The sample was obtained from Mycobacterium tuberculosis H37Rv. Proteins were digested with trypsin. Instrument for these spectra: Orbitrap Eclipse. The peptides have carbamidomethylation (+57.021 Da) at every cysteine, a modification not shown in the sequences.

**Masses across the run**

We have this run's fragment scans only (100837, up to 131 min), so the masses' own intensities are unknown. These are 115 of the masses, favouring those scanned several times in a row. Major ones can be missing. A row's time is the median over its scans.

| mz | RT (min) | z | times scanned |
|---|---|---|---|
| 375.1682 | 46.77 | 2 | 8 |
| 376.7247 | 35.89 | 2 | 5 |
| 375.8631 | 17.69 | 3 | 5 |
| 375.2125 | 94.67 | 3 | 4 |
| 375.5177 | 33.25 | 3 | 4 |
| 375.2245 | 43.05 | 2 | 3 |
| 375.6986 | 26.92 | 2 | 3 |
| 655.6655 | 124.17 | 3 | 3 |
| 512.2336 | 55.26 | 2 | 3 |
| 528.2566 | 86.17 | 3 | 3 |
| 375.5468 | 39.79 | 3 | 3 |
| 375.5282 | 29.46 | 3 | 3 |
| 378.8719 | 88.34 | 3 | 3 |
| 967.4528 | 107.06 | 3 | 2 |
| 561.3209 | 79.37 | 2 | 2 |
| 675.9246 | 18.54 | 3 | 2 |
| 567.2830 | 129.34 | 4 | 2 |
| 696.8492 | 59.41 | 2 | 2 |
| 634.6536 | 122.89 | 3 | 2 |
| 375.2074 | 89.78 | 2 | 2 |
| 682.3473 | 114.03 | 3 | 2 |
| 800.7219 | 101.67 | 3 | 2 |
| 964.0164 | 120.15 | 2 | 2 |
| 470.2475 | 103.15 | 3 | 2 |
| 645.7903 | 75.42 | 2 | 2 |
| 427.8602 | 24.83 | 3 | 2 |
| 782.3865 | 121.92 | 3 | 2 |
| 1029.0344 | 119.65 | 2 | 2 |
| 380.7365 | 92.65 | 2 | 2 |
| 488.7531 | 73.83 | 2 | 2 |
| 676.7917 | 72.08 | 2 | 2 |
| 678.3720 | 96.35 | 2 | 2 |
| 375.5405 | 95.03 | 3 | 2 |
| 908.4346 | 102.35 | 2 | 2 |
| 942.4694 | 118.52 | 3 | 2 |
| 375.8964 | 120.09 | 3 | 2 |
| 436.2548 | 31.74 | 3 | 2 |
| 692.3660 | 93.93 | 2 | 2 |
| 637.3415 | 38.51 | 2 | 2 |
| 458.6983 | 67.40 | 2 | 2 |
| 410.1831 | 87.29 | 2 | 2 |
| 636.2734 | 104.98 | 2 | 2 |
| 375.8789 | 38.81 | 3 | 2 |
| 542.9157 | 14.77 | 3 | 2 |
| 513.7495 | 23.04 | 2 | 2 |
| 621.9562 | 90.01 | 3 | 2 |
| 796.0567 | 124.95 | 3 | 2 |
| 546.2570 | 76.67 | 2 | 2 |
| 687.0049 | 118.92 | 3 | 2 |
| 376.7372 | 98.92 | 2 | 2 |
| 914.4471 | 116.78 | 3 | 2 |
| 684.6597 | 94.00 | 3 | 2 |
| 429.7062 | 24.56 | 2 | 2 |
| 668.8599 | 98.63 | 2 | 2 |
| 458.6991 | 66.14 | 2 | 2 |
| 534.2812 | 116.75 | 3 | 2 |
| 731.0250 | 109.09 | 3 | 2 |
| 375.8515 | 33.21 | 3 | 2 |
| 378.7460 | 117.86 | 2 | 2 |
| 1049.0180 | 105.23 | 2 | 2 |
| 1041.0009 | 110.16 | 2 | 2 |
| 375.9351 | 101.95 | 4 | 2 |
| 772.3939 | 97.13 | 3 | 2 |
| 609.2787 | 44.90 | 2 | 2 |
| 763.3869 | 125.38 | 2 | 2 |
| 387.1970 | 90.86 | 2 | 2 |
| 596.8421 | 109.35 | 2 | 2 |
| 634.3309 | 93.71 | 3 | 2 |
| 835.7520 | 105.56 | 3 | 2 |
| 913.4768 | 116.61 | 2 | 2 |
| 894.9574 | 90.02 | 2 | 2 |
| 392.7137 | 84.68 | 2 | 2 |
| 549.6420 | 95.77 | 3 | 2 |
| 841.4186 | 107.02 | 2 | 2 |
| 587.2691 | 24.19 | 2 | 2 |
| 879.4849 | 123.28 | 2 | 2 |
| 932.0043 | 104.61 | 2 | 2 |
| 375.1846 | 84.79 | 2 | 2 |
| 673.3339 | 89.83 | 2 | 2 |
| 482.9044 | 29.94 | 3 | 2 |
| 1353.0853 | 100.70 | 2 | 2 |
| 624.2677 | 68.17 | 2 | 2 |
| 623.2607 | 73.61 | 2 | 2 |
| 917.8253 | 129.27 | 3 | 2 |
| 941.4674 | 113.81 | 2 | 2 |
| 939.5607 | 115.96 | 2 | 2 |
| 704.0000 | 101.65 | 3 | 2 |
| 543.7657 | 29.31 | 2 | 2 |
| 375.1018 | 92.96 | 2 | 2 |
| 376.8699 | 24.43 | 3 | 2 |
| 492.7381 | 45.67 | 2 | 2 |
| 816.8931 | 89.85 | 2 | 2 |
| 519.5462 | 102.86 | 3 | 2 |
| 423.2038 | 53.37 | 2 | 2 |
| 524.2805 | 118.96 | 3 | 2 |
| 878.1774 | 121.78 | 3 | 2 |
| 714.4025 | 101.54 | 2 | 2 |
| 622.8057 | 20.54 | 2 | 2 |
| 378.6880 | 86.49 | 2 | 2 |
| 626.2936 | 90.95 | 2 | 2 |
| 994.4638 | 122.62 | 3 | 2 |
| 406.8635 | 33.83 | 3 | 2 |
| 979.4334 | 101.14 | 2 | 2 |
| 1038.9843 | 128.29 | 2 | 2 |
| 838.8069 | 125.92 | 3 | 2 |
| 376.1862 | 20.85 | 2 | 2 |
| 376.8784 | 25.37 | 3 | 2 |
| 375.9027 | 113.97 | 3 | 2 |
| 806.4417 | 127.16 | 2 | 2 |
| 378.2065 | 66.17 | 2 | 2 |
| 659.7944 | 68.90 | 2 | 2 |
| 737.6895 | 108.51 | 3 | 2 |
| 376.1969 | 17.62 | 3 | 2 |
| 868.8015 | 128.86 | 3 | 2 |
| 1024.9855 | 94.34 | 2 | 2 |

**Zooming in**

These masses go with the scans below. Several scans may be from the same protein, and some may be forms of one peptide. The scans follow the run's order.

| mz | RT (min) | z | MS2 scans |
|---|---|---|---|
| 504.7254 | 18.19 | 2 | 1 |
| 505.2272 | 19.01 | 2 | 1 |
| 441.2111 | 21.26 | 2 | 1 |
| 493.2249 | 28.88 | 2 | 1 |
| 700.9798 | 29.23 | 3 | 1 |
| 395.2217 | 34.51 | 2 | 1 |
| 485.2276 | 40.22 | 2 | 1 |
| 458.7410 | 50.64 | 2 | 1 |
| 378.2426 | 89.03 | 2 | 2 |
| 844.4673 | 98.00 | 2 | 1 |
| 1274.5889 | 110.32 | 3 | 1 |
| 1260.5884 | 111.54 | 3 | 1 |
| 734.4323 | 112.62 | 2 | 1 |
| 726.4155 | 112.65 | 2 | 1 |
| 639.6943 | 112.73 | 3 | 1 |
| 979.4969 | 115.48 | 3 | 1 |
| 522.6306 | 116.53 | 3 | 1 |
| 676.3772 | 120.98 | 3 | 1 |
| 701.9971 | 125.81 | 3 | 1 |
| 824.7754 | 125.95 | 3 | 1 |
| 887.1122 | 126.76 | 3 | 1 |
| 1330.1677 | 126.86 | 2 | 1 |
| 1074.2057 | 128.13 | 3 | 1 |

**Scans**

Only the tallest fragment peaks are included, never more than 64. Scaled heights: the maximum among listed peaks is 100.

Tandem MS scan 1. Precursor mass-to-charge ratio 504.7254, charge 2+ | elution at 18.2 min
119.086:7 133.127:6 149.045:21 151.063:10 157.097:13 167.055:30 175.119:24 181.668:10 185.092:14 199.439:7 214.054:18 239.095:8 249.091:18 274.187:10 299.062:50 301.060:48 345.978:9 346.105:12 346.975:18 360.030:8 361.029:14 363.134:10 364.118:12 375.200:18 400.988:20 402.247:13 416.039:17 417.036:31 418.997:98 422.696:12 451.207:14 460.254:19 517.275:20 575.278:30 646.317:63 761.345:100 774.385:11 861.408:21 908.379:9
Best hit: M(ox)SQEDQVR
How sure: 99%
Alternatives: none in contention
Protein: Probable conserved membrane protein (Rv0361, O06311)
Peak annotations:
119.086 7 ?
133.127 6 ?
149.045 21 ?
151.063 10 ?
157.097 13 ?
167.055 30 ?
175.119 24 y1
181.668 10 ?
185.092 14 ?
199.439 7 ?
214.054 18 ?
239.095 8 ?
249.091 18 ?
274.187 10 y2
299.062 50 ?
301.060 48 ?
345.978 9 ?
346.105 12 b3-NH3
346.975 18 ?
360.030 8 ?
361.029 14 ?
363.134 10 b3
364.118 12 ?
375.200 18 ?
400.988 20 ?
402.247 13 y3
416.039 17 ?
417.036 31 ?
418.997 98 ?
422.696 12 y7-NH3^2+
451.207 14 ?
460.254 19 ?
517.275 20 y4
575.278 30 ?
646.317 63 y5
761.345 100 ?
774.385 11 ?
861.408 21 y7
908.379 9 ?
Likely interfering peptide: TM(ox)DAAEAER, 2+, precursor 505.22. Ions: 249.091 b2; 364.118 b3; 375.200 y3; 575.278 y5; 761.345 y7; 908.379 y8

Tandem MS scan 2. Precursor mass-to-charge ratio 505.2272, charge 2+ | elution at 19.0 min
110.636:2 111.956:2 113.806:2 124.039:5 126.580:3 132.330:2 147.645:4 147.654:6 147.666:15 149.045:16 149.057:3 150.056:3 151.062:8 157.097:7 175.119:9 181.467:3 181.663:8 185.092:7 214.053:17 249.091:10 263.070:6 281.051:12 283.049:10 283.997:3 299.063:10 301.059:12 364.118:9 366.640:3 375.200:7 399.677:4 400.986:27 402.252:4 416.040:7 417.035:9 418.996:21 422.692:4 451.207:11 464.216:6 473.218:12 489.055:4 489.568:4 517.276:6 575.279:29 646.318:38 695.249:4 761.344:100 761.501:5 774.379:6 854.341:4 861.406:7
Best hit: M(ox)SQEDQVR isolated at M+1
How sure: 90%
Alternatives: none in contention
Protein: Probable conserved membrane protein (Rv0361, O06311)
Peak annotations:
110.636 2 ?
111.956 2 ?
113.806 2 ?
124.039 5 ?
126.580 3 ?
132.330 2 ?
147.645 4 ?
147.654 6 ?
147.666 15 ?
149.045 16 ?
149.057 3 ?
150.056 3 ?
151.062 8 ?
157.097 7 ?
175.119 9 y1
181.467 3 ?
181.663 8 ?
185.092 7 ?
214.053 17 ?
249.091 10 ?
263.070 6 ?
281.051 12 ?
283.049 10 ?
283.997 3 ?
299.063 10 ?
301.059 12 ?
364.118 9 ?
366.640 3 ?
375.200 7 ?
399.677 4 ?
400.986 27 ?
402.252 4 y3
416.040 7 ?
417.035 9 ?
418.996 21 ?
422.692 4 y7-NH3^2+
451.207 11 ?
464.216 6 ?
473.218 12 ?
489.055 4 ?
489.568 4 ?
517.276 6 y4
575.279 29 ?
646.318 38 y5
695.249 4 ?
761.344 100 ?
761.501 5 ?
774.379 6 y6
854.341 4 ?
861.406 7 y7

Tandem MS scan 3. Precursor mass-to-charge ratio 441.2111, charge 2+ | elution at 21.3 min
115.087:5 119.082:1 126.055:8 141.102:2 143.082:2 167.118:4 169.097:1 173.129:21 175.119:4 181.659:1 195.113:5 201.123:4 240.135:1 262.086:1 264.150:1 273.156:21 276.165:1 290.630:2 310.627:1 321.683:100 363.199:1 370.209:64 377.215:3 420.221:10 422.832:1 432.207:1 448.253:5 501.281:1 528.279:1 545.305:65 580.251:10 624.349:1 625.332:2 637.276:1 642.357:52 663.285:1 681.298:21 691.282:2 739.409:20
Best hit: SLTCGSTR
How sure: 99%
Alternatives: none in contention
Protein: Probable conserved membrane protein (Rv0361, O06311)
Peak annotations:
115.087 5 ?
119.082 1 ?
126.055 8 ?
141.102 2 ?
143.082 2 ?
167.118 4 ?
169.097 1 ?
173.129 21 a2
175.119 4 y1
181.659 1 ?
195.113 5 ?
201.123 4 b2
240.135 1 ?
262.086 1 ?
264.150 1 ?
273.156 21 ?
276.165 1 y2
290.630 2 y5^2+
310.627 1 ?
321.683 100 ?
363.199 1 y3
370.209 64 ?
377.215 3 ?
420.221 10 y4
422.832 1 ?
432.207 1 parent-H2O^2+
448.253 5 ?
501.281 1 ?
528.279 1 ?
545.305 65 ?
580.251 10 y5
624.349 1 ?
625.332 2 ?
637.276 1 ?
642.357 52 ?
663.285 1 y6-H2O
681.298 21 y6
691.282 2 ?
739.409 20 ?

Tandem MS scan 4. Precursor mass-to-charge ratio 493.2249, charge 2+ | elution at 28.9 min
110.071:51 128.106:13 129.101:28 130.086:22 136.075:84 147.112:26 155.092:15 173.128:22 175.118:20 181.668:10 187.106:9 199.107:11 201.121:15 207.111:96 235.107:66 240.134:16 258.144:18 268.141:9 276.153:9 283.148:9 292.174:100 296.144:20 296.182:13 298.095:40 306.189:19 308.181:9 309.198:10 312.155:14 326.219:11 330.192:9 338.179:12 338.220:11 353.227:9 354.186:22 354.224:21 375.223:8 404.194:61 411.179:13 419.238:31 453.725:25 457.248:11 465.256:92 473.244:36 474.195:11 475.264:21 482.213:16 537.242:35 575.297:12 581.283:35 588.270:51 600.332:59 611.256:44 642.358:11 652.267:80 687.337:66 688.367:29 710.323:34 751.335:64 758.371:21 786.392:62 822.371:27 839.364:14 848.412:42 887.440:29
Best hit: YAVDGTM(ox)GR
How sure: 99%
Alternatives: none in contention
Protein: Possible monooxygenase (Rv1936, P95278)
Peak annotations:
110.071 51 ?
128.106 13 ?
129.101 28 ?
130.086 22 ?
136.075 84 Imm-Y
147.112 26 ?
155.092 15 ?
173.128 22 ?
175.118 20 y1
181.668 10 ?
187.106 9 ?
199.107 11 ?
201.121 15 ?
207.111 96 a2
235.107 66 b2
240.134 16 ?
258.144 18 ?
268.141 9 ?
276.153 9 ?
283.148 9 ?
292.174 100 ?
296.144 20 ?
296.182 13 ?
298.095 40 ?
306.189 19 ?
308.181 9 ?
309.198 10 ?
312.155 14 ?
326.219 11 ?
330.192 9 ?
338.179 12 ?
338.220 11 ?
353.227 9 ?
354.186 22 ?
354.224 21 ?
375.223 8 ?
404.194 61 ?
411.179 13 ?
419.238 31 ?
453.725 25 ?
457.248 11 ?
465.256 92 ?
473.244 36 y5-CH4SO
474.195 11 ?
475.264 21 ?
482.213 16 ?
537.242 35 y5
575.297 12 ?
581.283 35 ?
588.270 51 y6-CH4SO
600.332 59 ?
611.256 44 ?
642.358 11 ?
652.267 80 y6
687.337 66 y7-CH4SO
688.367 29 ?
710.323 34 ?
751.335 64 y7
758.371 21 y8-CH4SO
786.392 62 ?
822.371 27 y8
839.364 14 ?
848.412 42 ?
887.440 29 ?

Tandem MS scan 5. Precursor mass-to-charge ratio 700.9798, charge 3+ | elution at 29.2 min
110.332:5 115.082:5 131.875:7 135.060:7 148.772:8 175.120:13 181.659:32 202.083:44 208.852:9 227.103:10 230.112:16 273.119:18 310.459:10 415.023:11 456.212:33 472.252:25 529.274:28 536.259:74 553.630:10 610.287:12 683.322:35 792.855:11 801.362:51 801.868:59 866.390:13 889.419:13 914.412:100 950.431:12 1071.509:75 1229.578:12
Best hit: SNAPEPDRSAGESGSEPAGER isolated at M+1
How sure: 90%
Alternatives: none in contention
Protein: Probable conserved membrane protein (Rv0361, O06311)
Peak annotations:
110.332 5 ?
115.082 5 ?
131.875 7 ?
135.060 7 ?
148.772 8 ?
175.120 13 y1
181.659 32 ?
202.083 44 b2
208.852 9 ?
227.103 10 ?
230.112 16 ?
273.119 18 b3
310.459 10 ?
415.023 11 ?
456.212 33 ?
472.252 25 ?
529.274 28 y5
536.259 74 ?
553.630 10 ?
610.287 12 ?
683.322 35 ?
792.855 11 y16-NH3^2+
801.362 51 y16^2+
801.868 59 y16^2+ iso1
866.390 13 ?
889.419 13 ?
914.412 100 y18^2+
950.431 12 ?
1071.509 75 ?
1229.578 12 ?

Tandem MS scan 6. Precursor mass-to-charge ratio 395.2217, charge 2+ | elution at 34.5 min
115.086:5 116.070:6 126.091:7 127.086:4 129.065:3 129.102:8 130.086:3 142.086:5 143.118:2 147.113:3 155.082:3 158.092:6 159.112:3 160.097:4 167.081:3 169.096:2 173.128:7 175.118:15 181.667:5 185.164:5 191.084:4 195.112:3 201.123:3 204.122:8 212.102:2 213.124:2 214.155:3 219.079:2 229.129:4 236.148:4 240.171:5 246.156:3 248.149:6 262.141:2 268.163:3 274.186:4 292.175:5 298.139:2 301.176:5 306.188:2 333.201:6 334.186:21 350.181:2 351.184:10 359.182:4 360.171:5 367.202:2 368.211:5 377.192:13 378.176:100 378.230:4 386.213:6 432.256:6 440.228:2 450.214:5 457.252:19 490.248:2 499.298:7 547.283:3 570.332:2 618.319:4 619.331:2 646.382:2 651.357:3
Best hit: not identified

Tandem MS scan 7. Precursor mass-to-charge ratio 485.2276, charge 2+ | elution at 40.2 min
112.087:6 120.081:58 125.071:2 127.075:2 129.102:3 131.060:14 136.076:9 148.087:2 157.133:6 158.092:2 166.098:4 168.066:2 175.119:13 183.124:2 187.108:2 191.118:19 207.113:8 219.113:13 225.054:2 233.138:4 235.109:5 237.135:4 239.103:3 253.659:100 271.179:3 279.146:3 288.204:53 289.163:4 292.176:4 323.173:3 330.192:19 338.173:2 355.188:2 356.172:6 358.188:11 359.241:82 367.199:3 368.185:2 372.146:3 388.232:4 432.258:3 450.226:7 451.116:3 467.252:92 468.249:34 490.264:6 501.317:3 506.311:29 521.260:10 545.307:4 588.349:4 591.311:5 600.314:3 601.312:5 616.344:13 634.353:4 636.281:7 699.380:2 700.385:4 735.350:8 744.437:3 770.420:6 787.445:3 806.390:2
Compared with scan 4, this peptide measures about 15.99 Da lighter. Shared peaks include that scan's b2 and y1. Shifted by that mass: scan 4's y5 to 521.260, y6 to 636.281, y7 to 735.350, y8 to 806.390.
Best hit: YAVDGTMGR
How sure: 90%
Alternatives: none in contention
Protein: Possible monooxygenase (Rv1936, P95278)
Peak annotations:
112.087 6 Imm-R-NH3
120.081 58 ?
125.071 2 ?
127.075 2 ?
129.102 3 ?
131.060 14 ?
136.076 9 Imm-Y
148.087 2 ?
157.133 6 ?
158.092 2 y1-NH3
166.098 4 ?
168.066 2 ?
175.119 13 y1
183.124 2 ?
187.108 2 ?
191.118 19 ?
207.113 8 a2
219.113 13 ?
225.054 2 ?
233.138 4 ?
235.109 5 b2
237.135 4 ?
239.103 3 ?
253.659 100 ?
271.179 3 ?
279.146 3 ?
288.204 53 ?
289.163 4 ?
292.176 4 ?
323.173 3 ?
330.192 19 ?
338.173 2 ?
355.188 2 ?
356.172 6 ?
358.188 11 ?
359.241 82 ?
367.199 3 ?
368.185 2 y7^2+
372.146 3 ?
388.232 4 ?
432.258 3 ?
450.226 7 ?
451.116 3 ?
467.252 92 ?
468.249 34 ?
490.264 6 ?
501.317 3 ?
506.311 29 ?
521.260 10 y5
545.307 4 ?
588.349 4 ?
591.311 5 ?
600.314 3 ?
601.312 5 ?
616.344 13 ?
634.353 4 ?
636.281 7 y6
699.380 2 ?
700.385 4 ?
735.350 8 y7
744.437 3 ?
770.420 6 ?
787.445 3 ?
806.390 2 y8

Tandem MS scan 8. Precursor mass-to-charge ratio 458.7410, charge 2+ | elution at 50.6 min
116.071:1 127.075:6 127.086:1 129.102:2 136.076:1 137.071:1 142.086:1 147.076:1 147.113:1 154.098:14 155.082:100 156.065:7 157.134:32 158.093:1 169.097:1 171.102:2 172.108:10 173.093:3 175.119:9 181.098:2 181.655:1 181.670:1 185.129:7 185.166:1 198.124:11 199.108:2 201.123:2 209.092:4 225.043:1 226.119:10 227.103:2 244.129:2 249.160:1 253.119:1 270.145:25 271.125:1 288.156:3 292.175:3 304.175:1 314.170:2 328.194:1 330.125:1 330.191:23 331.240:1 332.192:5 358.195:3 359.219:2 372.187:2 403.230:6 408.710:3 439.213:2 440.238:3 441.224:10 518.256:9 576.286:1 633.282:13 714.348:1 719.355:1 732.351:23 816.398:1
Best hit: AIVDDIDR
How sure: 99%
Alternatives: none in contention
Protein: Conserved protein (Rv2183c, O53517)
Peak annotations:
116.071 1 ?
127.075 6 ?
127.086 1 ?
129.102 2 ?
136.076 1 ?
137.071 1 ?
142.086 1 ?
147.076 1 ?
147.113 1 ?
154.098 14 ?
155.082 100 ?
156.065 7 ?
157.134 32 a2
158.093 1 y1-NH3
169.097 1 ?
171.102 2 ?
172.108 10 ?
173.093 3 ?
175.119 9 y1
181.098 2 ?
181.655 1 ?
181.670 1 ?
185.129 7 b2
185.166 1 ?
198.124 11 ?
199.108 2 ?
201.123 2 ?
209.092 4 ?
225.043 1 ?
226.119 10 ?
227.103 2 ?
244.129 2 ?
249.160 1 ?
253.119 1 ?
270.145 25 ?
271.125 1 ?
288.156 3 ?
292.175 3 ?
304.175 1 ?
314.170 2 ?
328.194 1 ?
330.125 1 ?
330.191 23 ?
331.240 1 ?
332.192 5 ?
358.195 3 ?
359.219 2 ?
372.187 2 ?
403.230 6 y3
408.710 3 ?
439.213 2 ?
440.238 3 ?
441.224 10 ?
518.256 9 y4
576.286 1 ?
633.282 13 y5
714.348 1 y6-H2O
719.355 1 ?
732.351 23 y6
816.398 1 ?

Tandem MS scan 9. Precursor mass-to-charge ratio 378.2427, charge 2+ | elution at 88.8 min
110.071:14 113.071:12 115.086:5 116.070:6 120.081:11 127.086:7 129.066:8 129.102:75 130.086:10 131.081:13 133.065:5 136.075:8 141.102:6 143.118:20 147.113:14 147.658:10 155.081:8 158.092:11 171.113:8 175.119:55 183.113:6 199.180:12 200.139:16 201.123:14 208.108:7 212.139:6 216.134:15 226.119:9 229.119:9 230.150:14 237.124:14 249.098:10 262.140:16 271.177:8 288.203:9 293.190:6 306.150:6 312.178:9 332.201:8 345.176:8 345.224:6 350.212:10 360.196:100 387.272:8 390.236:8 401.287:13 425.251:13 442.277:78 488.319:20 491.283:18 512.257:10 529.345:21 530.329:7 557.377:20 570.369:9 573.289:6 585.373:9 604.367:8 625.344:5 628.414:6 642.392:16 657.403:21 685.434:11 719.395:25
Best hit: LGPTVLR
How sure: 80%
Alternatives: IGPTVLR, 15%
Protein: Ribosomal RNA small subunit methyltransferase E (rsmE, P9WGX1)
Peak annotations (first sequence):
110.071 14 ?
113.071 12 ?
115.086 5 ?
116.070 6 ?
120.081 11 ?
127.086 7 ?
129.066 8 ?
129.102 75 ?
130.086 10 ?
131.081 13 ?
133.065 5 ?
136.075 8 ?
141.102 6 ?
143.118 20 a2
147.113 14 ?
147.658 10 ?
155.081 8 ?
158.092 11 y1-NH3
171.113 8 b2
175.119 55 y1
183.113 6 ?
199.180 12 ?
200.139 16 ?
201.123 14 ?
208.108 7 ?
212.139 6 ?
216.134 15 ?
226.119 9 ?
229.119 9 ?
230.150 14 ?
237.124 14 ?
249.098 10 ?
262.140 16 ?
271.177 8 y2-NH3
288.203 9 y2
293.190 6 y5^2+
306.150 6 ?
312.178 9 ?
332.201 8 ?
345.176 8 ?
345.224 6 ?
350.212 10 ?
360.196 100 ?
387.272 8 y3
390.236 8 ?
401.287 13 ?
425.251 13 ?
442.277 78 ?
488.319 20 y4
491.283 18 ?
512.257 10 ?
529.345 21 ?
530.329 7 ?
557.377 20 ?
570.369 9 ?
573.289 6 ?
585.373 9 y5
604.367 8 ?
625.344 5 ?
628.414 6 ?
642.392 16 y6
657.403 21 ?
685.434 11 ?
719.395 25 ?
Likely interfering peptide: GTSGIDLTKDK, 3+, precursor 378.87. Ions: 147.113 y1; 262.140 y2; 390.236 y3; 491.283 y4; 604.367 y5; 719.395 y6

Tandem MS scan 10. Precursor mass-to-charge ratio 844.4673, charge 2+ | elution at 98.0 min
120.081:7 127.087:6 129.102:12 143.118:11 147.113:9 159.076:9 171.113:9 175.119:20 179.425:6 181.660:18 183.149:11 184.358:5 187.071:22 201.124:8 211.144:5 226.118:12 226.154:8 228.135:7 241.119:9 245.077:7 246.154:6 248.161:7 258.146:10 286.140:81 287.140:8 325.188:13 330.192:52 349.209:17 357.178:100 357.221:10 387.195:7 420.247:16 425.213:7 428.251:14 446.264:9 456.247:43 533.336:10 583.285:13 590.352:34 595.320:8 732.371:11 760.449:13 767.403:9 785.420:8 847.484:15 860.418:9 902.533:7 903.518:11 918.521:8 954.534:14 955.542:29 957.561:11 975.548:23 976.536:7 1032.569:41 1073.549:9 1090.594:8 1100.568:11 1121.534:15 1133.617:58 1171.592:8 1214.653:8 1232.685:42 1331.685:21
Best hit: DAVAVVTGGASGLGLATTK
How sure: 99%
Alternatives: none in contention
Protein: Uncharacterized oxidoreductase Rv1144 (Rv1144, P9WGQ7)
Peak annotations:
120.081 7 ?
127.087 6 ?
129.102 12 y1-H2O
143.118 11 internal AV-CO
147.113 9 y1
159.076 9 a2
171.113 9 internal AV
175.119 20 ?
179.425 6 ?
181.660 18 ?
183.149 11 ?
184.358 5 ?
187.071 22 b2
201.124 8 internal VT
211.144 5 ?
226.118 12 ?
226.154 8 ?
228.135 7 internal GLG
241.119 9 ?
245.077 7 ?
246.154 6 ?
248.161 7 y2
258.146 10 a3
286.140 81 b3
287.140 8 ?
325.188 13 ?
330.192 52 ?
349.209 17 y3
357.178 100 b4
357.221 10 ?
387.195 7 ?
420.247 16 y4
425.213 7 ?
428.251 14 a5
446.264 9 ?
456.247 43 b5
533.336 10 ?
583.285 13 ?
590.352 34 y6
595.320 8 ?
732.371 11 ?
760.449 13 ?
767.403 9 ?
785.420 8 ?
847.484 15 y9
860.418 9 ?
902.533 7 ?
903.518 11 ?
918.521 8 y10
954.534 14 ?
955.542 29 ?
957.561 11 ?
975.548 23 y11
976.536 7 ?
1032.569 41 y12
1073.549 9 ?
1090.594 8 ?
1100.568 11 ?
1121.534 15 ?
1133.617 58 y13
1171.592 8 ?
1214.653 8 ?
1232.685 42 y14
1331.685 21 ?

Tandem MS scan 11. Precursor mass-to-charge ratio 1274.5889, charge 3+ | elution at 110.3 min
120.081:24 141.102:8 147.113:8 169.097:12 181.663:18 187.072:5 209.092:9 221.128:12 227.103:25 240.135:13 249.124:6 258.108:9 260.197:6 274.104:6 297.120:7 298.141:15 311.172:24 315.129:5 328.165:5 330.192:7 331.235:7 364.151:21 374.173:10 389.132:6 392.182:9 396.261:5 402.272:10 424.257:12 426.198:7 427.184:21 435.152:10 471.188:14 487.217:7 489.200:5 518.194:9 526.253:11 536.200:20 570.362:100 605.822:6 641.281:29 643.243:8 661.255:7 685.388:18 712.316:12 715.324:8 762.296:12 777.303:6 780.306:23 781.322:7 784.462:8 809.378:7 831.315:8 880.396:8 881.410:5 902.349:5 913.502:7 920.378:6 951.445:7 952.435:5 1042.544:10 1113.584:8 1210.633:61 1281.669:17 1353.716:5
Best hit: (ac)-TTFDGDTSAGEAVDLTEANAFQDAAAPAEEVDPAAALK
How sure: 90%
Alternatives: none in contention
Protein: Transcription termination/antitermination protein NusG (nusG, P9WIU9)
Peak annotations:
120.081 24 Imm-F
141.102 8 internal AP-CO
147.113 8 y1
169.097 12 internal AP
181.663 18 ?
187.072 5 internal GE
209.092 9 ?
221.128 12 internal TF-CO
227.103 25 b2-H2O
240.135 13 internal AAP
249.124 6 internal TF
258.108 9 internal AGE
260.197 6 y2
274.104 6 internal GDT
297.120 7 internal EAN-H2O
298.141 15 internal PAE
311.172 24 internal AAAP
315.129 5 internal EAN
328.165 5 ?
330.192 7 ?
331.235 7 y3
364.151 21 internal TFD
374.173 10 b3-H2O
389.132 6 internal DGDT
392.182 9 b3
396.261 5 ?
402.272 10 y4
424.257 12 internal PAAAL
426.198 7 ?
427.184 21 internal PAEE
435.152 10 internal FDGD
471.188 14 ?
487.217 7 ?
489.200 5 b4-H2O
518.194 9 ?
526.253 11 internal PAEEV
536.200 20 ?
570.362 100 y6
605.822 6 y12^2+
641.281 29 internal PAEEVD
643.243 8 ?
661.255 7 ?
685.388 18 y7
712.316 12 ?
715.324 8 ?
762.296 12 b7-H2O
777.303 6 ?
780.306 23 b7
781.322 7 ?
784.462 8 y8
809.378 7 ?
831.315 8 ?
880.396 8 ?
881.410 5 ?
902.349 5 ?
913.502 7 y9
920.378 6 ?
951.445 7 ?
952.435 5 ?
1042.544 10 y10
1113.584 8 y11
1210.633 61 y12
1281.669 17 y13
1353.716 5 ?

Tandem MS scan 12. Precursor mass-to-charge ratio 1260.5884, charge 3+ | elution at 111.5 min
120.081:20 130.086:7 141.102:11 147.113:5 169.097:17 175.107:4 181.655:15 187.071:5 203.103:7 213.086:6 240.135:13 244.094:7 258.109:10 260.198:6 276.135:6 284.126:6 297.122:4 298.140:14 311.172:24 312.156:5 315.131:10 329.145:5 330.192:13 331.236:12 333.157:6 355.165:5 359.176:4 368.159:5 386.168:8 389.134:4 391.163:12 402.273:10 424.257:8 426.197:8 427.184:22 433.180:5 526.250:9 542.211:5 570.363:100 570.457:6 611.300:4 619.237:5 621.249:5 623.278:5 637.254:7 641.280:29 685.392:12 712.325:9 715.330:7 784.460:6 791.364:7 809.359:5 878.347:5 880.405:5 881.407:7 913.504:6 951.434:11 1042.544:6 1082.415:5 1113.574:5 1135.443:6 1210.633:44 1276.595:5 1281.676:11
Compared with scan 11, this peptide measures about 42.00 Da lighter. The peaks in common include scan 11's y6, y7, y8, y9, y10, y11, y12 and y13.
Best hit: TTFDGDTSAGEAVDLTEANAFQDAAAPAEEVDPAAALK
How sure: 90%
Alternatives: none in contention
Protein: Transcription termination/antitermination protein NusG (nusG, P9WIU9)
Peak annotations:
120.081 20 Imm-F
130.086 7 y1-NH3
141.102 11 internal AP-CO
147.113 5 y1
169.097 17 internal AP
175.107 4 a2
181.655 15 ?
187.071 5 internal GE
203.103 7 b2
213.086 6 internal DP
240.135 13 internal AAP
244.094 7 internal QD
258.109 10 internal AGE
260.198 6 y2
276.135 6 internal FQ
284.126 6 internal DPA
297.122 4 internal EAN-H2O
298.140 14 internal PAE
311.172 24 internal AAAP
312.156 5 internal VDP
315.131 10 internal EAN
329.145 5 internal AGEA
330.192 13 ?
331.236 12 y3
333.157 6 internal NAF
355.165 5 internal DPAA
359.176 4 ?
368.159 5 ?
386.168 8 internal EANA
389.134 4 internal DGDT
391.163 12 internal FQD
402.273 10 y4
424.257 8 internal PAAAL
426.197 8 ?
427.184 22 internal PAEE
433.180 5 ?
526.250 9 internal PAEEV
542.211 5 ?
570.363 100 y6
570.457 6 ?
611.300 4 ?
619.237 5 b6-H2O
621.249 5 ?
623.278 5 ?
637.254 7 b6
641.280 29 internal PAEEVD
685.392 12 y7
712.325 9 ?
715.330 7 ?
784.460 6 y8
791.364 7 ?
809.359 5 ?
878.347 5 b9-H2O
880.405 5 ?
881.407 7 ?
913.504 6 y9
951.434 11 ?
1042.544 6 y10
1082.415 5 b11
1113.574 5 y11
1135.443 6 b12-H2O
1210.633 44 y12
1276.595 5 ?
1281.676 11 y13

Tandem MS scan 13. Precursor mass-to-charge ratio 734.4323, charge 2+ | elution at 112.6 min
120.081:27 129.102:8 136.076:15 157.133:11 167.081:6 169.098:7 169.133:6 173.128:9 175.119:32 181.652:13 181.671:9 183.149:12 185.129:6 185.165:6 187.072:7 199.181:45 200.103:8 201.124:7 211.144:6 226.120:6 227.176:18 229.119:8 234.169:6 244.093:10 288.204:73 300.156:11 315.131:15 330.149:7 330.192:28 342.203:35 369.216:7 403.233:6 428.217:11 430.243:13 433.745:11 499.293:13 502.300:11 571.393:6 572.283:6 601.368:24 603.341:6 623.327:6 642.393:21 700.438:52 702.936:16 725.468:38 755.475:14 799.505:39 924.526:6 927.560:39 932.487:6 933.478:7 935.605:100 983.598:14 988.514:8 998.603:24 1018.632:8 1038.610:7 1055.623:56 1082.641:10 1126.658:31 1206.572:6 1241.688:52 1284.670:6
Best hit: LLDAGAQVVVVDLR
How sure: 99%
Alternatives: none in contention
Protein: Uncharacterized oxidoreductase Rv1144 (Rv1144, P9WGQ7)
Peak annotations:
120.081 27 ?
129.102 8 ?
136.076 15 ?
157.133 11 ?
167.081 6 ?
169.098 7 ?
169.133 6 ?
173.128 9 ?
175.119 32 y1
181.652 13 ?
181.671 9 ?
183.149 12 ?
185.129 6 ?
185.165 6 ?
187.072 7 internal DA
199.181 45 a2
200.103 8 internal AQ
201.124 7 internal LD-CO
211.144 6 ?
226.120 6 ?
227.176 18 b2
229.119 8 internal LD
234.169 6 ?
244.093 10 internal DAG
288.204 73 y2
300.156 11 internal LDA
315.131 15 internal DAGA
330.149 7 ?
330.192 28 ?
342.203 35 b3
369.216 7 ?
403.233 6 y3
428.217 11 ?
430.243 13 ?
433.745 11 ?
499.293 13 ?
502.300 11 y4
571.393 6 ?
572.283 6 ?
601.368 24 y5
603.341 6 ?
623.327 6 ?
642.393 21 ?
700.438 52 y6
702.936 16 ?
725.468 38 ?
755.475 14 ?
799.505 39 y7
924.526 6 ?
927.560 39 y8
932.487 6 ?
933.478 7 ?
935.605 100 ?
983.598 14 ?
988.514 8 ?
998.603 24 y9
1018.632 8 ?
1038.610 7 ?
1055.623 56 y10
1082.641 10 ?
1126.658 31 y11
1206.572 6 ?
1241.688 52 y12
1284.670 6 ?

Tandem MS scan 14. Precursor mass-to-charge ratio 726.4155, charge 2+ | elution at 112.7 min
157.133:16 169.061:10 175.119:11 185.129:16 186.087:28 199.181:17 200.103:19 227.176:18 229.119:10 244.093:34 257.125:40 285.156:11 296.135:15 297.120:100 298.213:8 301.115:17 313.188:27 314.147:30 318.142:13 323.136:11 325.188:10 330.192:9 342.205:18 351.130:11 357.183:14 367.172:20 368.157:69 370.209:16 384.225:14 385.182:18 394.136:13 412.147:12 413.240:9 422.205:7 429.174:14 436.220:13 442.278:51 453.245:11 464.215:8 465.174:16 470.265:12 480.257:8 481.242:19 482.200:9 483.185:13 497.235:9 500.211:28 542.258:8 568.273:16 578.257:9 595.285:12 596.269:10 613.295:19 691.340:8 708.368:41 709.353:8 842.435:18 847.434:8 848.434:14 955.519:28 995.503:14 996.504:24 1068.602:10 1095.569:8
Best hit: LAQAILDGIDPAVR
How sure: 99%
Alternatives: none in contention
Protein: Conserved protein (Rv2183c, O53517)
Peak annotations:
157.133 16 a2
169.061 10 ?
175.119 11 y1
185.129 16 b2
186.087 28 ?
199.181 17 ?
200.103 19 ?
227.176 18 ?
229.119 10 ?
244.093 34 ?
257.125 40 ?
285.156 11 ?
296.135 15 ?
297.120 100 ?
298.213 8 ?
301.115 17 ?
313.188 27 b3
314.147 30 ?
318.142 13 ?
323.136 11 ?
325.188 10 ?
330.192 9 ?
342.205 18 ?
351.130 11 ?
357.183 14 ?
367.172 20 ?
368.157 69 ?
370.209 16 ?
384.225 14 b4
385.182 18 ?
394.136 13 ?
412.147 12 ?
413.240 9 ?
422.205 7 ?
429.174 14 ?
436.220 13 ?
442.278 51 y4
453.245 11 ?
464.215 8 ?
465.174 16 ?
470.265 12 ?
480.257 8 ?
481.242 19 ?
482.200 9 ?
483.185 13 ?
497.235 9 ?
500.211 28 ?
542.258 8 ?
568.273 16 ?
578.257 9 ?
595.285 12 ?
596.269 10 ?
613.295 19 ?
691.340 8 ?
708.368 41 ?
709.353 8 ?
842.435 18 y8
847.434 8 ?
848.434 14 ?
955.519 28 y9
995.503 14 ?
996.504 24 ?
1068.602 10 y10
1095.569 8 ?

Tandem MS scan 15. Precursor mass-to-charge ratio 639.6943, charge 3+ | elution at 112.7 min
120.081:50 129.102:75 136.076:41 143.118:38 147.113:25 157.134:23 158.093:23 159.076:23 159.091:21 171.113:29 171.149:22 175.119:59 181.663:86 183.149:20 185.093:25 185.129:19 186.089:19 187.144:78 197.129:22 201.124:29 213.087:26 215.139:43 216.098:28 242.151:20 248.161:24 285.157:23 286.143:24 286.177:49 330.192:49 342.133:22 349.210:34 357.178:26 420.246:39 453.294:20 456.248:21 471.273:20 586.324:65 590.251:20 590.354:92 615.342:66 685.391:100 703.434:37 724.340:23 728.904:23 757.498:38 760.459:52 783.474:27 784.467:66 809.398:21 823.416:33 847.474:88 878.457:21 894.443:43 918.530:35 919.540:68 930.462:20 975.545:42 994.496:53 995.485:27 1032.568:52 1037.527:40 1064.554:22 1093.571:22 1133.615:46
Compared with scan 10, this peptide measures about 229.14 Da heavier. The peaks in common include that scan's y2, y3, y4, y6, y10, y11, y12 and y13. Moved by the same mass: that scan's b4 to 586.324 (b6 here), b5 to 685.391 (b7 here).
Best hit: TKDAVAVVTGGASGLGLATTK
How sure: 99%
Alternatives: none in contention
Protein: Uncharacterized oxidoreductase Rv1144 (Rv1144, P9WGQ7)
Peak annotations:
120.081 50 ?
129.102 75 y1-H2O
136.076 41 ?
143.118 38 ?
147.113 25 y1
157.134 23 ?
158.093 23 ?
159.076 23 ?
159.091 21 ?
171.113 29 ?
171.149 22 ?
175.119 59 ?
181.663 86 ?
183.149 20 ?
185.093 25 ?
185.129 19 ?
186.089 19 internal GGA
187.144 78 ?
197.129 22 ?
201.124 29 ?
213.087 26 ?
215.139 43 ?
216.098 28 internal TGG
242.151 20 internal AVA
248.161 24 y2
285.157 23 ?
286.143 24 internal DAV
286.177 49 internal LAT
330.192 49 ?
342.133 22 ?
349.210 34 y3
357.178 26 internal DAVA
420.246 39 y4
453.294 20 ?
456.248 21 ?
471.273 20 ?
586.324 65 b6
590.251 20 ?
590.354 92 y6
615.342 66 ?
685.391 100 b7
703.434 37 y7
724.340 23 ?
728.904 23 ?
757.498 38 ?
760.459 52 y8
783.474 27 ?
784.467 66 b8
809.398 21 ?
823.416 33 ?
847.474 88 ?
878.457 21 ?
894.443 43 ?
918.530 35 y10
919.540 68 ?
930.462 20 ?
975.545 42 y11
994.496 53 ?
995.485 27 ?
1032.568 52 y12
1037.527 40 ?
1064.554 22 ?
1093.571 22 ?
1133.615 46 y13

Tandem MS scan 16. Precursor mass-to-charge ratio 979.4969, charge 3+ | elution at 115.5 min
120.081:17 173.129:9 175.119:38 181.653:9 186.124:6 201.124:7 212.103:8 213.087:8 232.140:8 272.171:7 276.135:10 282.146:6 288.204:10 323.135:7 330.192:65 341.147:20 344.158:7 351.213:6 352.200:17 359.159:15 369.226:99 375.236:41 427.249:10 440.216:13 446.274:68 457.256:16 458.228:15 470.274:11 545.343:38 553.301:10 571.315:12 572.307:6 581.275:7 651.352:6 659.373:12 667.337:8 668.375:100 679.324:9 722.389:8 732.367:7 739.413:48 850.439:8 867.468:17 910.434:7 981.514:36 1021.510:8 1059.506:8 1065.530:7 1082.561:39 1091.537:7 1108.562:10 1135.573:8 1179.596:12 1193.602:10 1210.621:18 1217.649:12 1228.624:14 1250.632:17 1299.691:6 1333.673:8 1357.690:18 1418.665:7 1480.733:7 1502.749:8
Best hit: ETQVIVTAHEAATEVFQTNQAPTTPPR
How sure: 99%
Alternatives: none in contention
Protein: Probable conserved membrane protein (Rv0361, O06311)
Peak annotations:
120.081 17 Imm-F
173.129 9 internal VT-CO
175.119 38 y1
181.653 9 ?
186.124 6 ?
201.124 7 internal VT
212.103 8 ?
213.087 8 b2-H2O
232.140 8 ?
272.171 7 y2
276.135 10 internal FQ
282.146 6 ?
288.204 10 ?
323.135 7 ?
330.192 65 ?
341.147 20 b3-H2O
344.158 7 internal QTN
351.213 6 y3-H2O
352.200 17 y3-NH3
359.159 15 b3
369.226 99 y3
375.236 41 ?
427.249 10 ?
440.216 13 b4-H2O
446.274 68 ?
457.256 16 ?
458.228 15 b4
470.274 11 y4
545.343 38 ?
553.301 10 b5-H2O
571.315 12 b5
572.307 6 ?
581.275 7 ?
651.352 6 y6-NH3
659.373 12 ?
667.337 8 b13-H2O^2+
668.375 100 y6
679.324 9 ?
722.389 8 y7-NH3
732.367 7 ?
739.413 48 y7
850.439 8 y8-NH3
867.468 17 y8
910.434 7 ?
981.514 36 y9
1021.510 8 ?
1059.506 8 ?
1065.530 7 y10-NH3
1082.561 39 y10
1091.537 7 b10-NH3
1108.562 10 b10
1135.573 8 ?
1179.596 12 b11
1193.602 10 y11-NH3
1210.621 18 y11
1217.649 12 ?
1228.624 14 ?
1250.632 17 b12
1299.691 6 ?
1333.673 8 b13-H2O
1357.690 18 y12
1418.665 7 ?
1480.733 7 b14
1502.749 8 ?

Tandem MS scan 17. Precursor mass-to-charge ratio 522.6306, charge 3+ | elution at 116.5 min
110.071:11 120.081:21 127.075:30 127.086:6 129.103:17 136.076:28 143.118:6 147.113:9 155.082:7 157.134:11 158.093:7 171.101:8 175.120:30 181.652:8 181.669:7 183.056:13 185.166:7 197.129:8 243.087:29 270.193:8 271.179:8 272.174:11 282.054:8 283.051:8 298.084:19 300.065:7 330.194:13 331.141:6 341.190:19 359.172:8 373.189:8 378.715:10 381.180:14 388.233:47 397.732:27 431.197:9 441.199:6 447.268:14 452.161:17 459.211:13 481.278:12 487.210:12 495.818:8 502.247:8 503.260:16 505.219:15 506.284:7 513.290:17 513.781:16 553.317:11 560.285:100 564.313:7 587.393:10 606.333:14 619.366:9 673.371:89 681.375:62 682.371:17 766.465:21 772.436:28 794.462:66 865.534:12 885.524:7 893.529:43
Best hit: IRPGEQLVLGDGVGR
How sure: 99%
Alternatives: none in contention
Protein: Ribosomal RNA small subunit methyltransferase E (rsmE, P9WGX1)
Peak annotations:
110.071 11 ?
120.081 21 ?
127.075 30 ?
127.086 6 b2-NH3^2+
129.103 17 ?
136.076 28 ?
143.118 6 ?
147.113 9 ?
155.082 7 internal PG
157.134 11 ?
158.093 7 y1-NH3
171.101 8 ?
175.120 30 y1
181.652 8 ?
181.669 7 ?
183.056 13 ?
185.166 7 ?
197.129 8 ?
243.087 29 ?
270.193 8 b2
271.179 8 ?
272.174 11 ?
282.054 8 ?
283.051 8 ?
298.084 19 ?
300.065 7 ?
330.194 13 ?
331.141 6 ?
341.190 19 b6^2+
359.172 8 ?
373.189 8 ?
378.715 10 ?
381.180 14 ?
388.233 47 y4
397.732 27 b7^2+
431.197 9 ?
441.199 6 ?
447.268 14 b8^2+
452.161 17 ?
459.211 13 ?
481.278 12 ?
487.210 12 ?
495.818 8 ?
502.247 8 ?
503.260 16 y5
505.219 15 ?
506.284 7 ?
513.290 17 ?
513.781 16 ?
553.317 11 b5
560.285 100 y6
564.313 7 ?
587.393 10 ?
606.333 14 ?
619.366 9 ?
673.371 89 y7
681.375 62 b6
682.371 17 ?
766.465 21 a7
772.436 28 y8
794.462 66 b7
865.534 12 a8
885.524 7 y9
893.529 43 b8

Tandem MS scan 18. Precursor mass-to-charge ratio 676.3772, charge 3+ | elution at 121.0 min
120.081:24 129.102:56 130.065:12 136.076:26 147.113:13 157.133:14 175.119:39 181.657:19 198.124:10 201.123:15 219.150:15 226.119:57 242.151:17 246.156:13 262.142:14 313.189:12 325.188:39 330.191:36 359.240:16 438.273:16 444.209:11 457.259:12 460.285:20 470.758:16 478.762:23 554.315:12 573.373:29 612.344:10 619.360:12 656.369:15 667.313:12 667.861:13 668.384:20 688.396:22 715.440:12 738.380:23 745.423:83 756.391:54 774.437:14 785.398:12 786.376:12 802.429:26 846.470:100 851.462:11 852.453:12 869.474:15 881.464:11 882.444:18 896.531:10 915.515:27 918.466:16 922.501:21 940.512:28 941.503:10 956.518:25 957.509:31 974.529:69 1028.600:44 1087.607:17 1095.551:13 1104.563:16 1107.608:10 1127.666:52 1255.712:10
Best hit: QAIQSLDIAIQTGDLTALR
How sure: 98%
Alternatives: none in contention
Protein: Probable conserved membrane protein (Rv0361, O06311)
Peak annotations:
120.081 24 ?
129.102 56 ?
130.065 12 ?
136.076 26 ?
147.113 13 ?
157.133 14 ?
175.119 39 y1
181.657 19 ?
198.124 10 ?
201.123 15 internal SL
219.150 15 ?
226.119 57 ?
242.151 17 internal IQ
246.156 13 ?
262.142 14 ?
313.189 12 b3
325.188 39 ?
330.191 36 ?
359.240 16 y3
438.273 16 ?
444.209 11 internal QSLD
457.259 12 ?
460.285 20 y4
470.758 16 ?
478.762 23 y9-H2O^2+
554.315 12 ?
573.373 29 y5
612.344 10 ?
619.360 12 ?
656.369 15 ?
667.313 12 ?
667.861 13 ?
668.384 20 ?
688.396 22 y6
715.440 12 ?
738.380 23 b7-H2O
745.423 83 y7
756.391 54 b7
774.437 14 ?
785.398 12 ?
786.376 12 ?
802.429 26 ?
846.470 100 y8
851.462 11 b8-H2O
852.453 12 b8-NH3
869.474 15 b8
881.464 11 ?
882.444 18 ?
896.531 10 ?
915.515 27 ?
918.466 16 ?
922.501 21 b9-H2O
940.512 28 b9
941.503 10 ?
956.518 25 y9-H2O
957.509 31 y9-NH3
974.529 69 y9
1028.600 44 ?
1087.607 17 y10
1095.551 13 ?
1104.563 16 ?
1107.608 10 ?
1127.666 52 ?
1255.712 10 ?

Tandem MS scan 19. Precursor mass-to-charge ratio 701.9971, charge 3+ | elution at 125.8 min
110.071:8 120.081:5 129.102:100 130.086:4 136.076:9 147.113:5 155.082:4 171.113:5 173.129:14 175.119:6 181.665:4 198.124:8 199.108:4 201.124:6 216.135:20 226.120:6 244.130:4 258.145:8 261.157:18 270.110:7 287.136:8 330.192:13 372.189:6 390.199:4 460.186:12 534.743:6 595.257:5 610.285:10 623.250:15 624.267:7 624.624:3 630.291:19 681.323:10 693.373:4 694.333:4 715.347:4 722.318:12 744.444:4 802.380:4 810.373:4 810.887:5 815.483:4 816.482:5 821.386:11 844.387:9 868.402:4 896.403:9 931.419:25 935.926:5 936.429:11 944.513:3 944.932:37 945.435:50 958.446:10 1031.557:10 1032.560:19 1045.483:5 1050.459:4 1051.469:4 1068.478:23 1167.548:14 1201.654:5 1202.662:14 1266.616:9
Best hit: SKPGDW(kyn)YVVHSYAGYENK
How sure: 90%
Alternatives: none in contention
Protein: Transcription termination/antitermination protein NusG (nusG, P9WIU9)
Peak annotations:
110.071 8 Imm-H
120.081 5 ?
129.102 100 y1-H2O
130.086 4 y1-NH3
136.076 9 Imm-Y
147.113 5 y1
155.082 4 ?
171.113 5 ?
173.129 14 ?
175.119 6 ?
181.665 4 ?
198.124 8 b2-H2O
199.108 4 b2-NH3
201.124 6 ?
216.135 20 b2
226.120 6 ?
244.130 4 y2-NH3
258.145 8 ?
261.157 18 y2
270.110 7 internal PGD
287.136 8 ?
330.192 13 ?
372.189 6 y3-H2O
390.199 4 y3
460.186 12 internal PGDW(kyn)
534.743 6 y9^2+
595.257 5 ?
610.285 10 y5
623.250 15 internal PGDW(kyn)Y
624.267 7 ?
624.624 3 ?
630.291 19 y16^3+
681.323 10 y6
693.373 4 ?
694.333 4 ?
715.347 4 y12^2+
722.318 12 internal PGDW(kyn)YV
744.444 4 ?
802.380 4 ?
810.373 4 ?
810.887 5 ?
815.483 4 ?
816.482 5 ?
821.386 11 ?
844.387 9 y7
868.402 4 ?
896.403 9 y15^2+
931.419 25 y8
935.926 5 y16-H2O^2+
936.429 11 ?
944.513 3 ?
944.932 37 y16^2+
945.435 50 y16^2+ iso1
958.446 10 ?
1031.557 10 ?
1032.560 19 ?
1045.483 5 ?
1050.459 4 y9-H2O
1051.469 4 y9-H2O iso1
1068.478 23 y9
1167.548 14 y10
1201.654 5 ?
1202.662 14 ?
1266.616 9 y11

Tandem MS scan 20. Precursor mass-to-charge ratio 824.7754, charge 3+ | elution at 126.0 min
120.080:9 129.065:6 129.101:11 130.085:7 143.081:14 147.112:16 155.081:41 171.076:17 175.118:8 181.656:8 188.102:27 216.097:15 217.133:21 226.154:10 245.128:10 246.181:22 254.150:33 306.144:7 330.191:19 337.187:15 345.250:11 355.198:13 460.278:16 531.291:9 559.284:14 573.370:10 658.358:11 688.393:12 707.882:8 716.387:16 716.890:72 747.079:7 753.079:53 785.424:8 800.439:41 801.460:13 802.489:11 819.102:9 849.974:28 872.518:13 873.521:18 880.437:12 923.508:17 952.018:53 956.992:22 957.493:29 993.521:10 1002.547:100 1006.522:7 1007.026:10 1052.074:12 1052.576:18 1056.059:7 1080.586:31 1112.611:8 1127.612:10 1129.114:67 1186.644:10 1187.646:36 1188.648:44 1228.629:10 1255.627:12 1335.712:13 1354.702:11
Best hit: NTPGVTGFVGATSRPSALALDDVVK
How sure: 99%
Alternatives: none in contention
Protein: Transcription termination/antitermination protein NusG (nusG, P9WIU9)
Peak annotations:
120.080 9 Imm-F
129.065 6 internal GA
129.101 11 y1-H2O
130.085 7 y1-NH3
143.081 14 ?
147.112 16 y1
155.081 41 internal PG
171.076 17 ?
175.118 8 ?
181.656 8 ?
188.102 27 a2
216.097 15 b2
217.133 21 ?
226.154 10 ?
245.128 10 ?
246.181 22 y2
254.150 33 internal PGV
306.144 7 internal TGF
330.191 19 ?
337.187 15 ?
345.250 11 y3
355.198 13 internal TPGV
460.278 16 y4
531.291 9 ?
559.284 14 internal PGVTGF
573.370 10 ?
658.358 11 ?
688.393 12 y6
707.882 8 ?
716.387 16 ?
716.890 72 ?
747.079 7 ?
753.079 53 y23^3+
785.424 8 ?
800.439 41 y16^2+
801.460 13 ?
802.489 11 ?
819.102 9 parent-NH3^3+
849.974 28 y17^2+
872.518 13 y8
873.521 18 ?
880.437 12 ?
923.508 17 y18^2+
952.018 53 y19^2+
956.992 22 ?
957.493 29 ?
993.521 10 ?
1002.547 100 y20^2+
1006.522 7 ?
1007.026 10 b21^2+
1052.074 12 y21^2+
1052.576 18 y21^2+ iso1
1056.059 7 ?
1080.586 31 y22^2+
1112.611 8 ?
1127.612 10 ?
1129.114 67 y23^2+
1186.644 10 ?
1187.646 36 ?
1188.648 44 ?
1228.629 10 ?
1255.627 12 ?
1335.712 13 ?
1354.702 11 ?

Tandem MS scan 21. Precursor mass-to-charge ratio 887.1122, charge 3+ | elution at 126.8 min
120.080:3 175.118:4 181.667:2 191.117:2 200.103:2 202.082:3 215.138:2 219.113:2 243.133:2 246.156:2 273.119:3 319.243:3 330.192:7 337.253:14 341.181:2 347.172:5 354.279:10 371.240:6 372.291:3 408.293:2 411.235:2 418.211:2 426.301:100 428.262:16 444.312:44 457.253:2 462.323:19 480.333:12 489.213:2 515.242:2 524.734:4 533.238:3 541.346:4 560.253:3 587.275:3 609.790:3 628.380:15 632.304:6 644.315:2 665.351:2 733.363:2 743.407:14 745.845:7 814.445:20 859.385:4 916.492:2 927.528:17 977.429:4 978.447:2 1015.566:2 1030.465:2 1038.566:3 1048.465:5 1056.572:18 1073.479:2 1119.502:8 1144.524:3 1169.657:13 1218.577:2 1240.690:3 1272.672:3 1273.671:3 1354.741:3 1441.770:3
Best hit: FAQADVTDEAAVSNALELADSLGPVR
How sure: 99%
Alternatives: none in contention
Protein: Uncharacterized oxidoreductase Rv1144 (Rv1144, P9WGQ7)
Peak annotations:
120.080 3 Imm-F
175.118 4 y1
181.667 2 ?
191.117 2 a2
200.103 2 internal AQ
202.082 3 internal SN
215.138 2 internal LE-CO
219.113 2 b2
243.133 2 internal LE
246.156 2 ?
273.119 3 internal SNA
319.243 3 ?
330.192 7 ?
337.253 14 ?
341.181 2 ?
347.172 5 b3
354.279 10 ?
371.240 6 y3
372.291 3 ?
408.293 2 ?
411.235 2 y4-NH3
418.211 2 b4
426.301 100 ?
428.262 16 y4
444.312 44 ?
457.253 2 ?
462.323 19 ?
480.333 12 ?
489.213 2 ?
515.242 2 ?
524.734 4 ?
533.238 3 b5
541.346 4 y5
560.253 3 ?
587.275 3 ?
609.790 3 ?
628.380 15 y6
632.304 6 b6
644.315 2 ?
665.351 2 ?
733.363 2 b7
743.407 14 y7
745.845 7 ?
814.445 20 y8
859.385 4 ?
916.492 2 ?
927.528 17 y9
977.429 4 b9
978.447 2 ?
1015.566 2 ?
1030.465 2 b10-H2O
1038.566 3 y10-H2O
1048.465 5 b10
1056.572 18 y10
1073.479 2 ?
1119.502 8 b11
1144.524 3 ?
1169.657 13 y11
1218.577 2 b12
1240.690 3 y12
1272.672 3 ?
1273.671 3 ?
1354.741 3 y13
1441.770 3 y14

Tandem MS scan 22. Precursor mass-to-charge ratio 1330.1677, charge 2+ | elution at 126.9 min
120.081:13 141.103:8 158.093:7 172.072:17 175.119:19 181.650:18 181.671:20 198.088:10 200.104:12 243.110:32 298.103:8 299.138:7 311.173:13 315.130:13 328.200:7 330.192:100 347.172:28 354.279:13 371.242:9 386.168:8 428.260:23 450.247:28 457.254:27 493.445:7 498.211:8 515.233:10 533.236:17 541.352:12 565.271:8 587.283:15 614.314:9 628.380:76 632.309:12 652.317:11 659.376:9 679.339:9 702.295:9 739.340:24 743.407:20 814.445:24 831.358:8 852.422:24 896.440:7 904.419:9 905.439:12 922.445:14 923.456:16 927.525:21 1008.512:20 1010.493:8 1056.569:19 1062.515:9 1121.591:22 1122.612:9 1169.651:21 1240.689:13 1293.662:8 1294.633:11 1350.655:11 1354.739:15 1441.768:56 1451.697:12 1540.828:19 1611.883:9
Same neutral mass as scan 21, at another charge and at about the same time. Recurring here: that scan's y7, y8, y9, y10, y11, y12, y13 and y14.
Best hit: FAQADVTDEAAVSNALELADSLGPVR
How sure: 99%
Alternatives: none in contention
Protein: Uncharacterized oxidoreductase Rv1144 (Rv1144, P9WGQ7)
Peak annotations:
120.081 13 Imm-F
141.103 8 ?
158.093 7 y1-NH3
172.072 17 ?
175.119 19 y1
181.650 18 ?
181.671 20 ?
198.088 10 ?
200.104 12 internal AQ
243.110 32 ?
298.103 8 ?
299.138 7 ?
311.173 13 ?
315.130 13 internal QAD
328.200 7 ?
330.192 100 ?
347.172 28 b3
354.279 13 ?
371.242 9 y3
386.168 8 internal AQAD
428.260 23 y4
450.247 28 ?
457.254 27 ?
493.445 7 ?
498.211 8 ?
515.233 10 b5-H2O
533.236 17 b5
541.352 12 y5
565.271 8 ?
587.283 15 ?
614.314 9 ?
628.380 76 y6
632.309 12 b6
652.317 11 ?
659.376 9 ?
679.339 9 ?
702.295 9 ?
739.340 24 ?
743.407 20 y7
814.445 24 y8
831.358 8 b8-NH3
852.422 24 ?
896.440 7 ?
904.419 9 ?
905.439 12 ?
922.445 14 ?
923.456 16 ?
927.525 21 y9
1008.512 20 ?
1010.493 8 ?
1056.569 19 y10
1062.515 9 ?
1121.591 22 ?
1122.612 9 ?
1169.651 21 y11
1240.689 13 y12
1293.662 8 ?
1294.633 11 ?
1350.655 11 ?
1354.739 15 y13
1441.768 56 y14
1451.697 12 ?
1540.828 19 y15
1611.883 9 y16

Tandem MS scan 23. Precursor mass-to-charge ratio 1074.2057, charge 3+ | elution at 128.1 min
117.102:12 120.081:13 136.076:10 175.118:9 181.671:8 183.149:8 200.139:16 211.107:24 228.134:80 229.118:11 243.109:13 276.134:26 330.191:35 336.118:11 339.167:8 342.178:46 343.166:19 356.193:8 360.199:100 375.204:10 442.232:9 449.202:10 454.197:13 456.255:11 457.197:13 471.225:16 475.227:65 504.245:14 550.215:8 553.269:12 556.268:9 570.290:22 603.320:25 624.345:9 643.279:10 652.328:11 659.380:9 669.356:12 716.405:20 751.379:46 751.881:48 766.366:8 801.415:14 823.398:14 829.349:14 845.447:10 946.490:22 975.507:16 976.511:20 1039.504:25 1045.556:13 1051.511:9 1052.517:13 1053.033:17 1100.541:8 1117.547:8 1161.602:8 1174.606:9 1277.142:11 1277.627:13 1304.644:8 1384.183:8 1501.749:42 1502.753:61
Best hit: VQNLDVGDYIFQVEVPTEEVTEIKN(deam)GQR
How sure: 98%
Alternatives: none in contention
Protein: Transcription termination/antitermination protein NusG (nusG, P9WIU9)
Peak annotations:
117.102 12 ?
120.081 13 Imm-F
136.076 10 Imm-Y
175.118 9 y1
181.671 8 ?
183.149 8 ?
200.139 16 a2
211.107 24 b2-NH3
228.134 80 b2
229.118 11 internal LD
243.109 13 internal QN
276.134 26 internal FQ
330.191 35 ?
336.118 11 internal GDY
339.167 8 ?
342.178 46 b3
343.166 19 ?
356.193 8 internal QNL
360.199 100 y3
375.204 10 internal FQV
442.232 9 internal NLDV
449.202 10 internal GDYI
454.197 13 ?
456.255 11 ?
457.197 13 ?
471.225 16 ?
475.227 65 y4
504.245 14 internal FQVE
550.215 8 ?
553.269 12 ?
556.268 9 ?
570.290 22 b5
603.320 25 y5
624.345 9 ?
643.279 10 ?
652.328 11 y11^2+
659.380 9 ?
669.356 12 b6
716.405 20 y6
751.379 46 y13^2+
751.881 48 y13^2+ iso1
766.366 8 ?
801.415 14 ?
823.398 14 b8-H2O
829.349 14 ?
845.447 10 y7
946.490 22 y8
975.507 16 ?
976.511 20 ?
1039.504 25 ?
1045.556 13 y9
1051.511 9 ?
1052.517 13 ?
1053.033 17 ?
1100.541 8 ?
1117.547 8 b10
1161.602 8 ?
1174.606 9 y10
1277.142 11 ?
1277.627 13 ?
1304.644 8 ?
1384.183 8 ?
1501.749 42 y13
1502.753 61 y13 iso1

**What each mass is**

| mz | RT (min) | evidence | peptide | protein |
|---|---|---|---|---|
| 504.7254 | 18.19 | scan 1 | M(ox)SQEDQVR | Probable conserved membrane protein (O06311) |
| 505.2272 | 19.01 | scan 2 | M(ox)SQEDQVR isolated at M+1 | Probable conserved membrane protein (O06311) |
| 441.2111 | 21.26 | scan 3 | SLTCGSTR | Probable conserved membrane protein (O06311) |
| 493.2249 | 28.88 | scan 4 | YAVDGTM(ox)GR | Possible monooxygenase (P95278) |
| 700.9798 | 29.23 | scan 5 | SNAPEPDRSAGESGSEPAGER isolated at M+1 | Probable conserved membrane protein (O06311) |
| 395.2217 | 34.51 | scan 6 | no label | - |
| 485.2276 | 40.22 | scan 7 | YAVDGTMGR | Possible monooxygenase (P95278) |
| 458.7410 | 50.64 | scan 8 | AIVDDIDR | Conserved protein (O53517) |
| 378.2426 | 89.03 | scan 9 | LGPTVLR (I or L uncertain) | rsmE |
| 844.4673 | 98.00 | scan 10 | DAVAVVTGGASGLGLATTK | Rv1144 |
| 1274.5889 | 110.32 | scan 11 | (ac)-TTFDGDTSAGEAVDLTEANAFQDAAAPAEEVDPAAALK | nusG |
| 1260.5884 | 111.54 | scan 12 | TTFDGDTSAGEAVDLTEANAFQDAAAPAEEVDPAAALK | nusG |
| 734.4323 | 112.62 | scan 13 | LLDAGAQVVVVDLR | Rv1144 |
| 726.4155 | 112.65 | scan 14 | LAQAILDGIDPAVR | Conserved protein (O53517) |
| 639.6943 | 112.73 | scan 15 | TKDAVAVVTGGASGLGLATTK | Rv1144 |
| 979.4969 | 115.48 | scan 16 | ETQVIVTAHEAATEVFQTNQAPTTPPR | Probable conserved membrane protein (O06311) |
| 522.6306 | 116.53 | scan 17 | IRPGEQLVLGDGVGR | rsmE |
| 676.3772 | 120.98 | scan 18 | QAIQSLDIAIQTGDLTALR | Probable conserved membrane protein (O06311) |
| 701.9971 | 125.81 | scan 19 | SKPGDW(kyn)YVVHSYAGYENK | nusG |
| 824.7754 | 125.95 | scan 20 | NTPGVTGFVGATSRPSALALDDVVK | nusG |
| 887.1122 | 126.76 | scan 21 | FAQADVTDEAAVSNALELADSLGPVR | Rv1144 |
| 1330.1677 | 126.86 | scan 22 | FAQADVTDEAAVSNALELADSLGPVR | Rv1144 |
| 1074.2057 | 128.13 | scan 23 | VQNLDVGDYIFQVEVPTEEVTEIKN(deam)GQR | nusG |

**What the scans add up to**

- Scans 1, 2, 3, 5, 16 and 18: 5 peptides of Probable conserved membrane protein (Rv0361, O06311). These scans cover residues 2-22, 77-103 and 164-198 of its 275 residues.
- Scans 8 and 14: 2 peptides of Conserved protein (Rv2183c, O53517). These scans cover residues 15-28 and 82-89 of its 131 residues.
- Scans 9 and 17: 2 peptides of Ribosomal RNA small subunit methyltransferase E (rsmE, P9WGX1). These scans cover residues 34-48 and 222-228 of its 262 residues.
- Scans 10, 13, 15, 21 and 22: 4 peptides of Uncharacterized oxidoreductase Rv1144 (Rv1144, P9WGQ7). These scans cover residues 3-23, 25-38 and 52-77 of its 250 residues.
- Scans 11, 12, 19, 20 and 23: 4 peptides of Transcription termination/antitermination protein NusG (nusG, P9WIU9). These scans cover residues 2-39, 44-61, 70-97 and 125-149 of its 238 residues.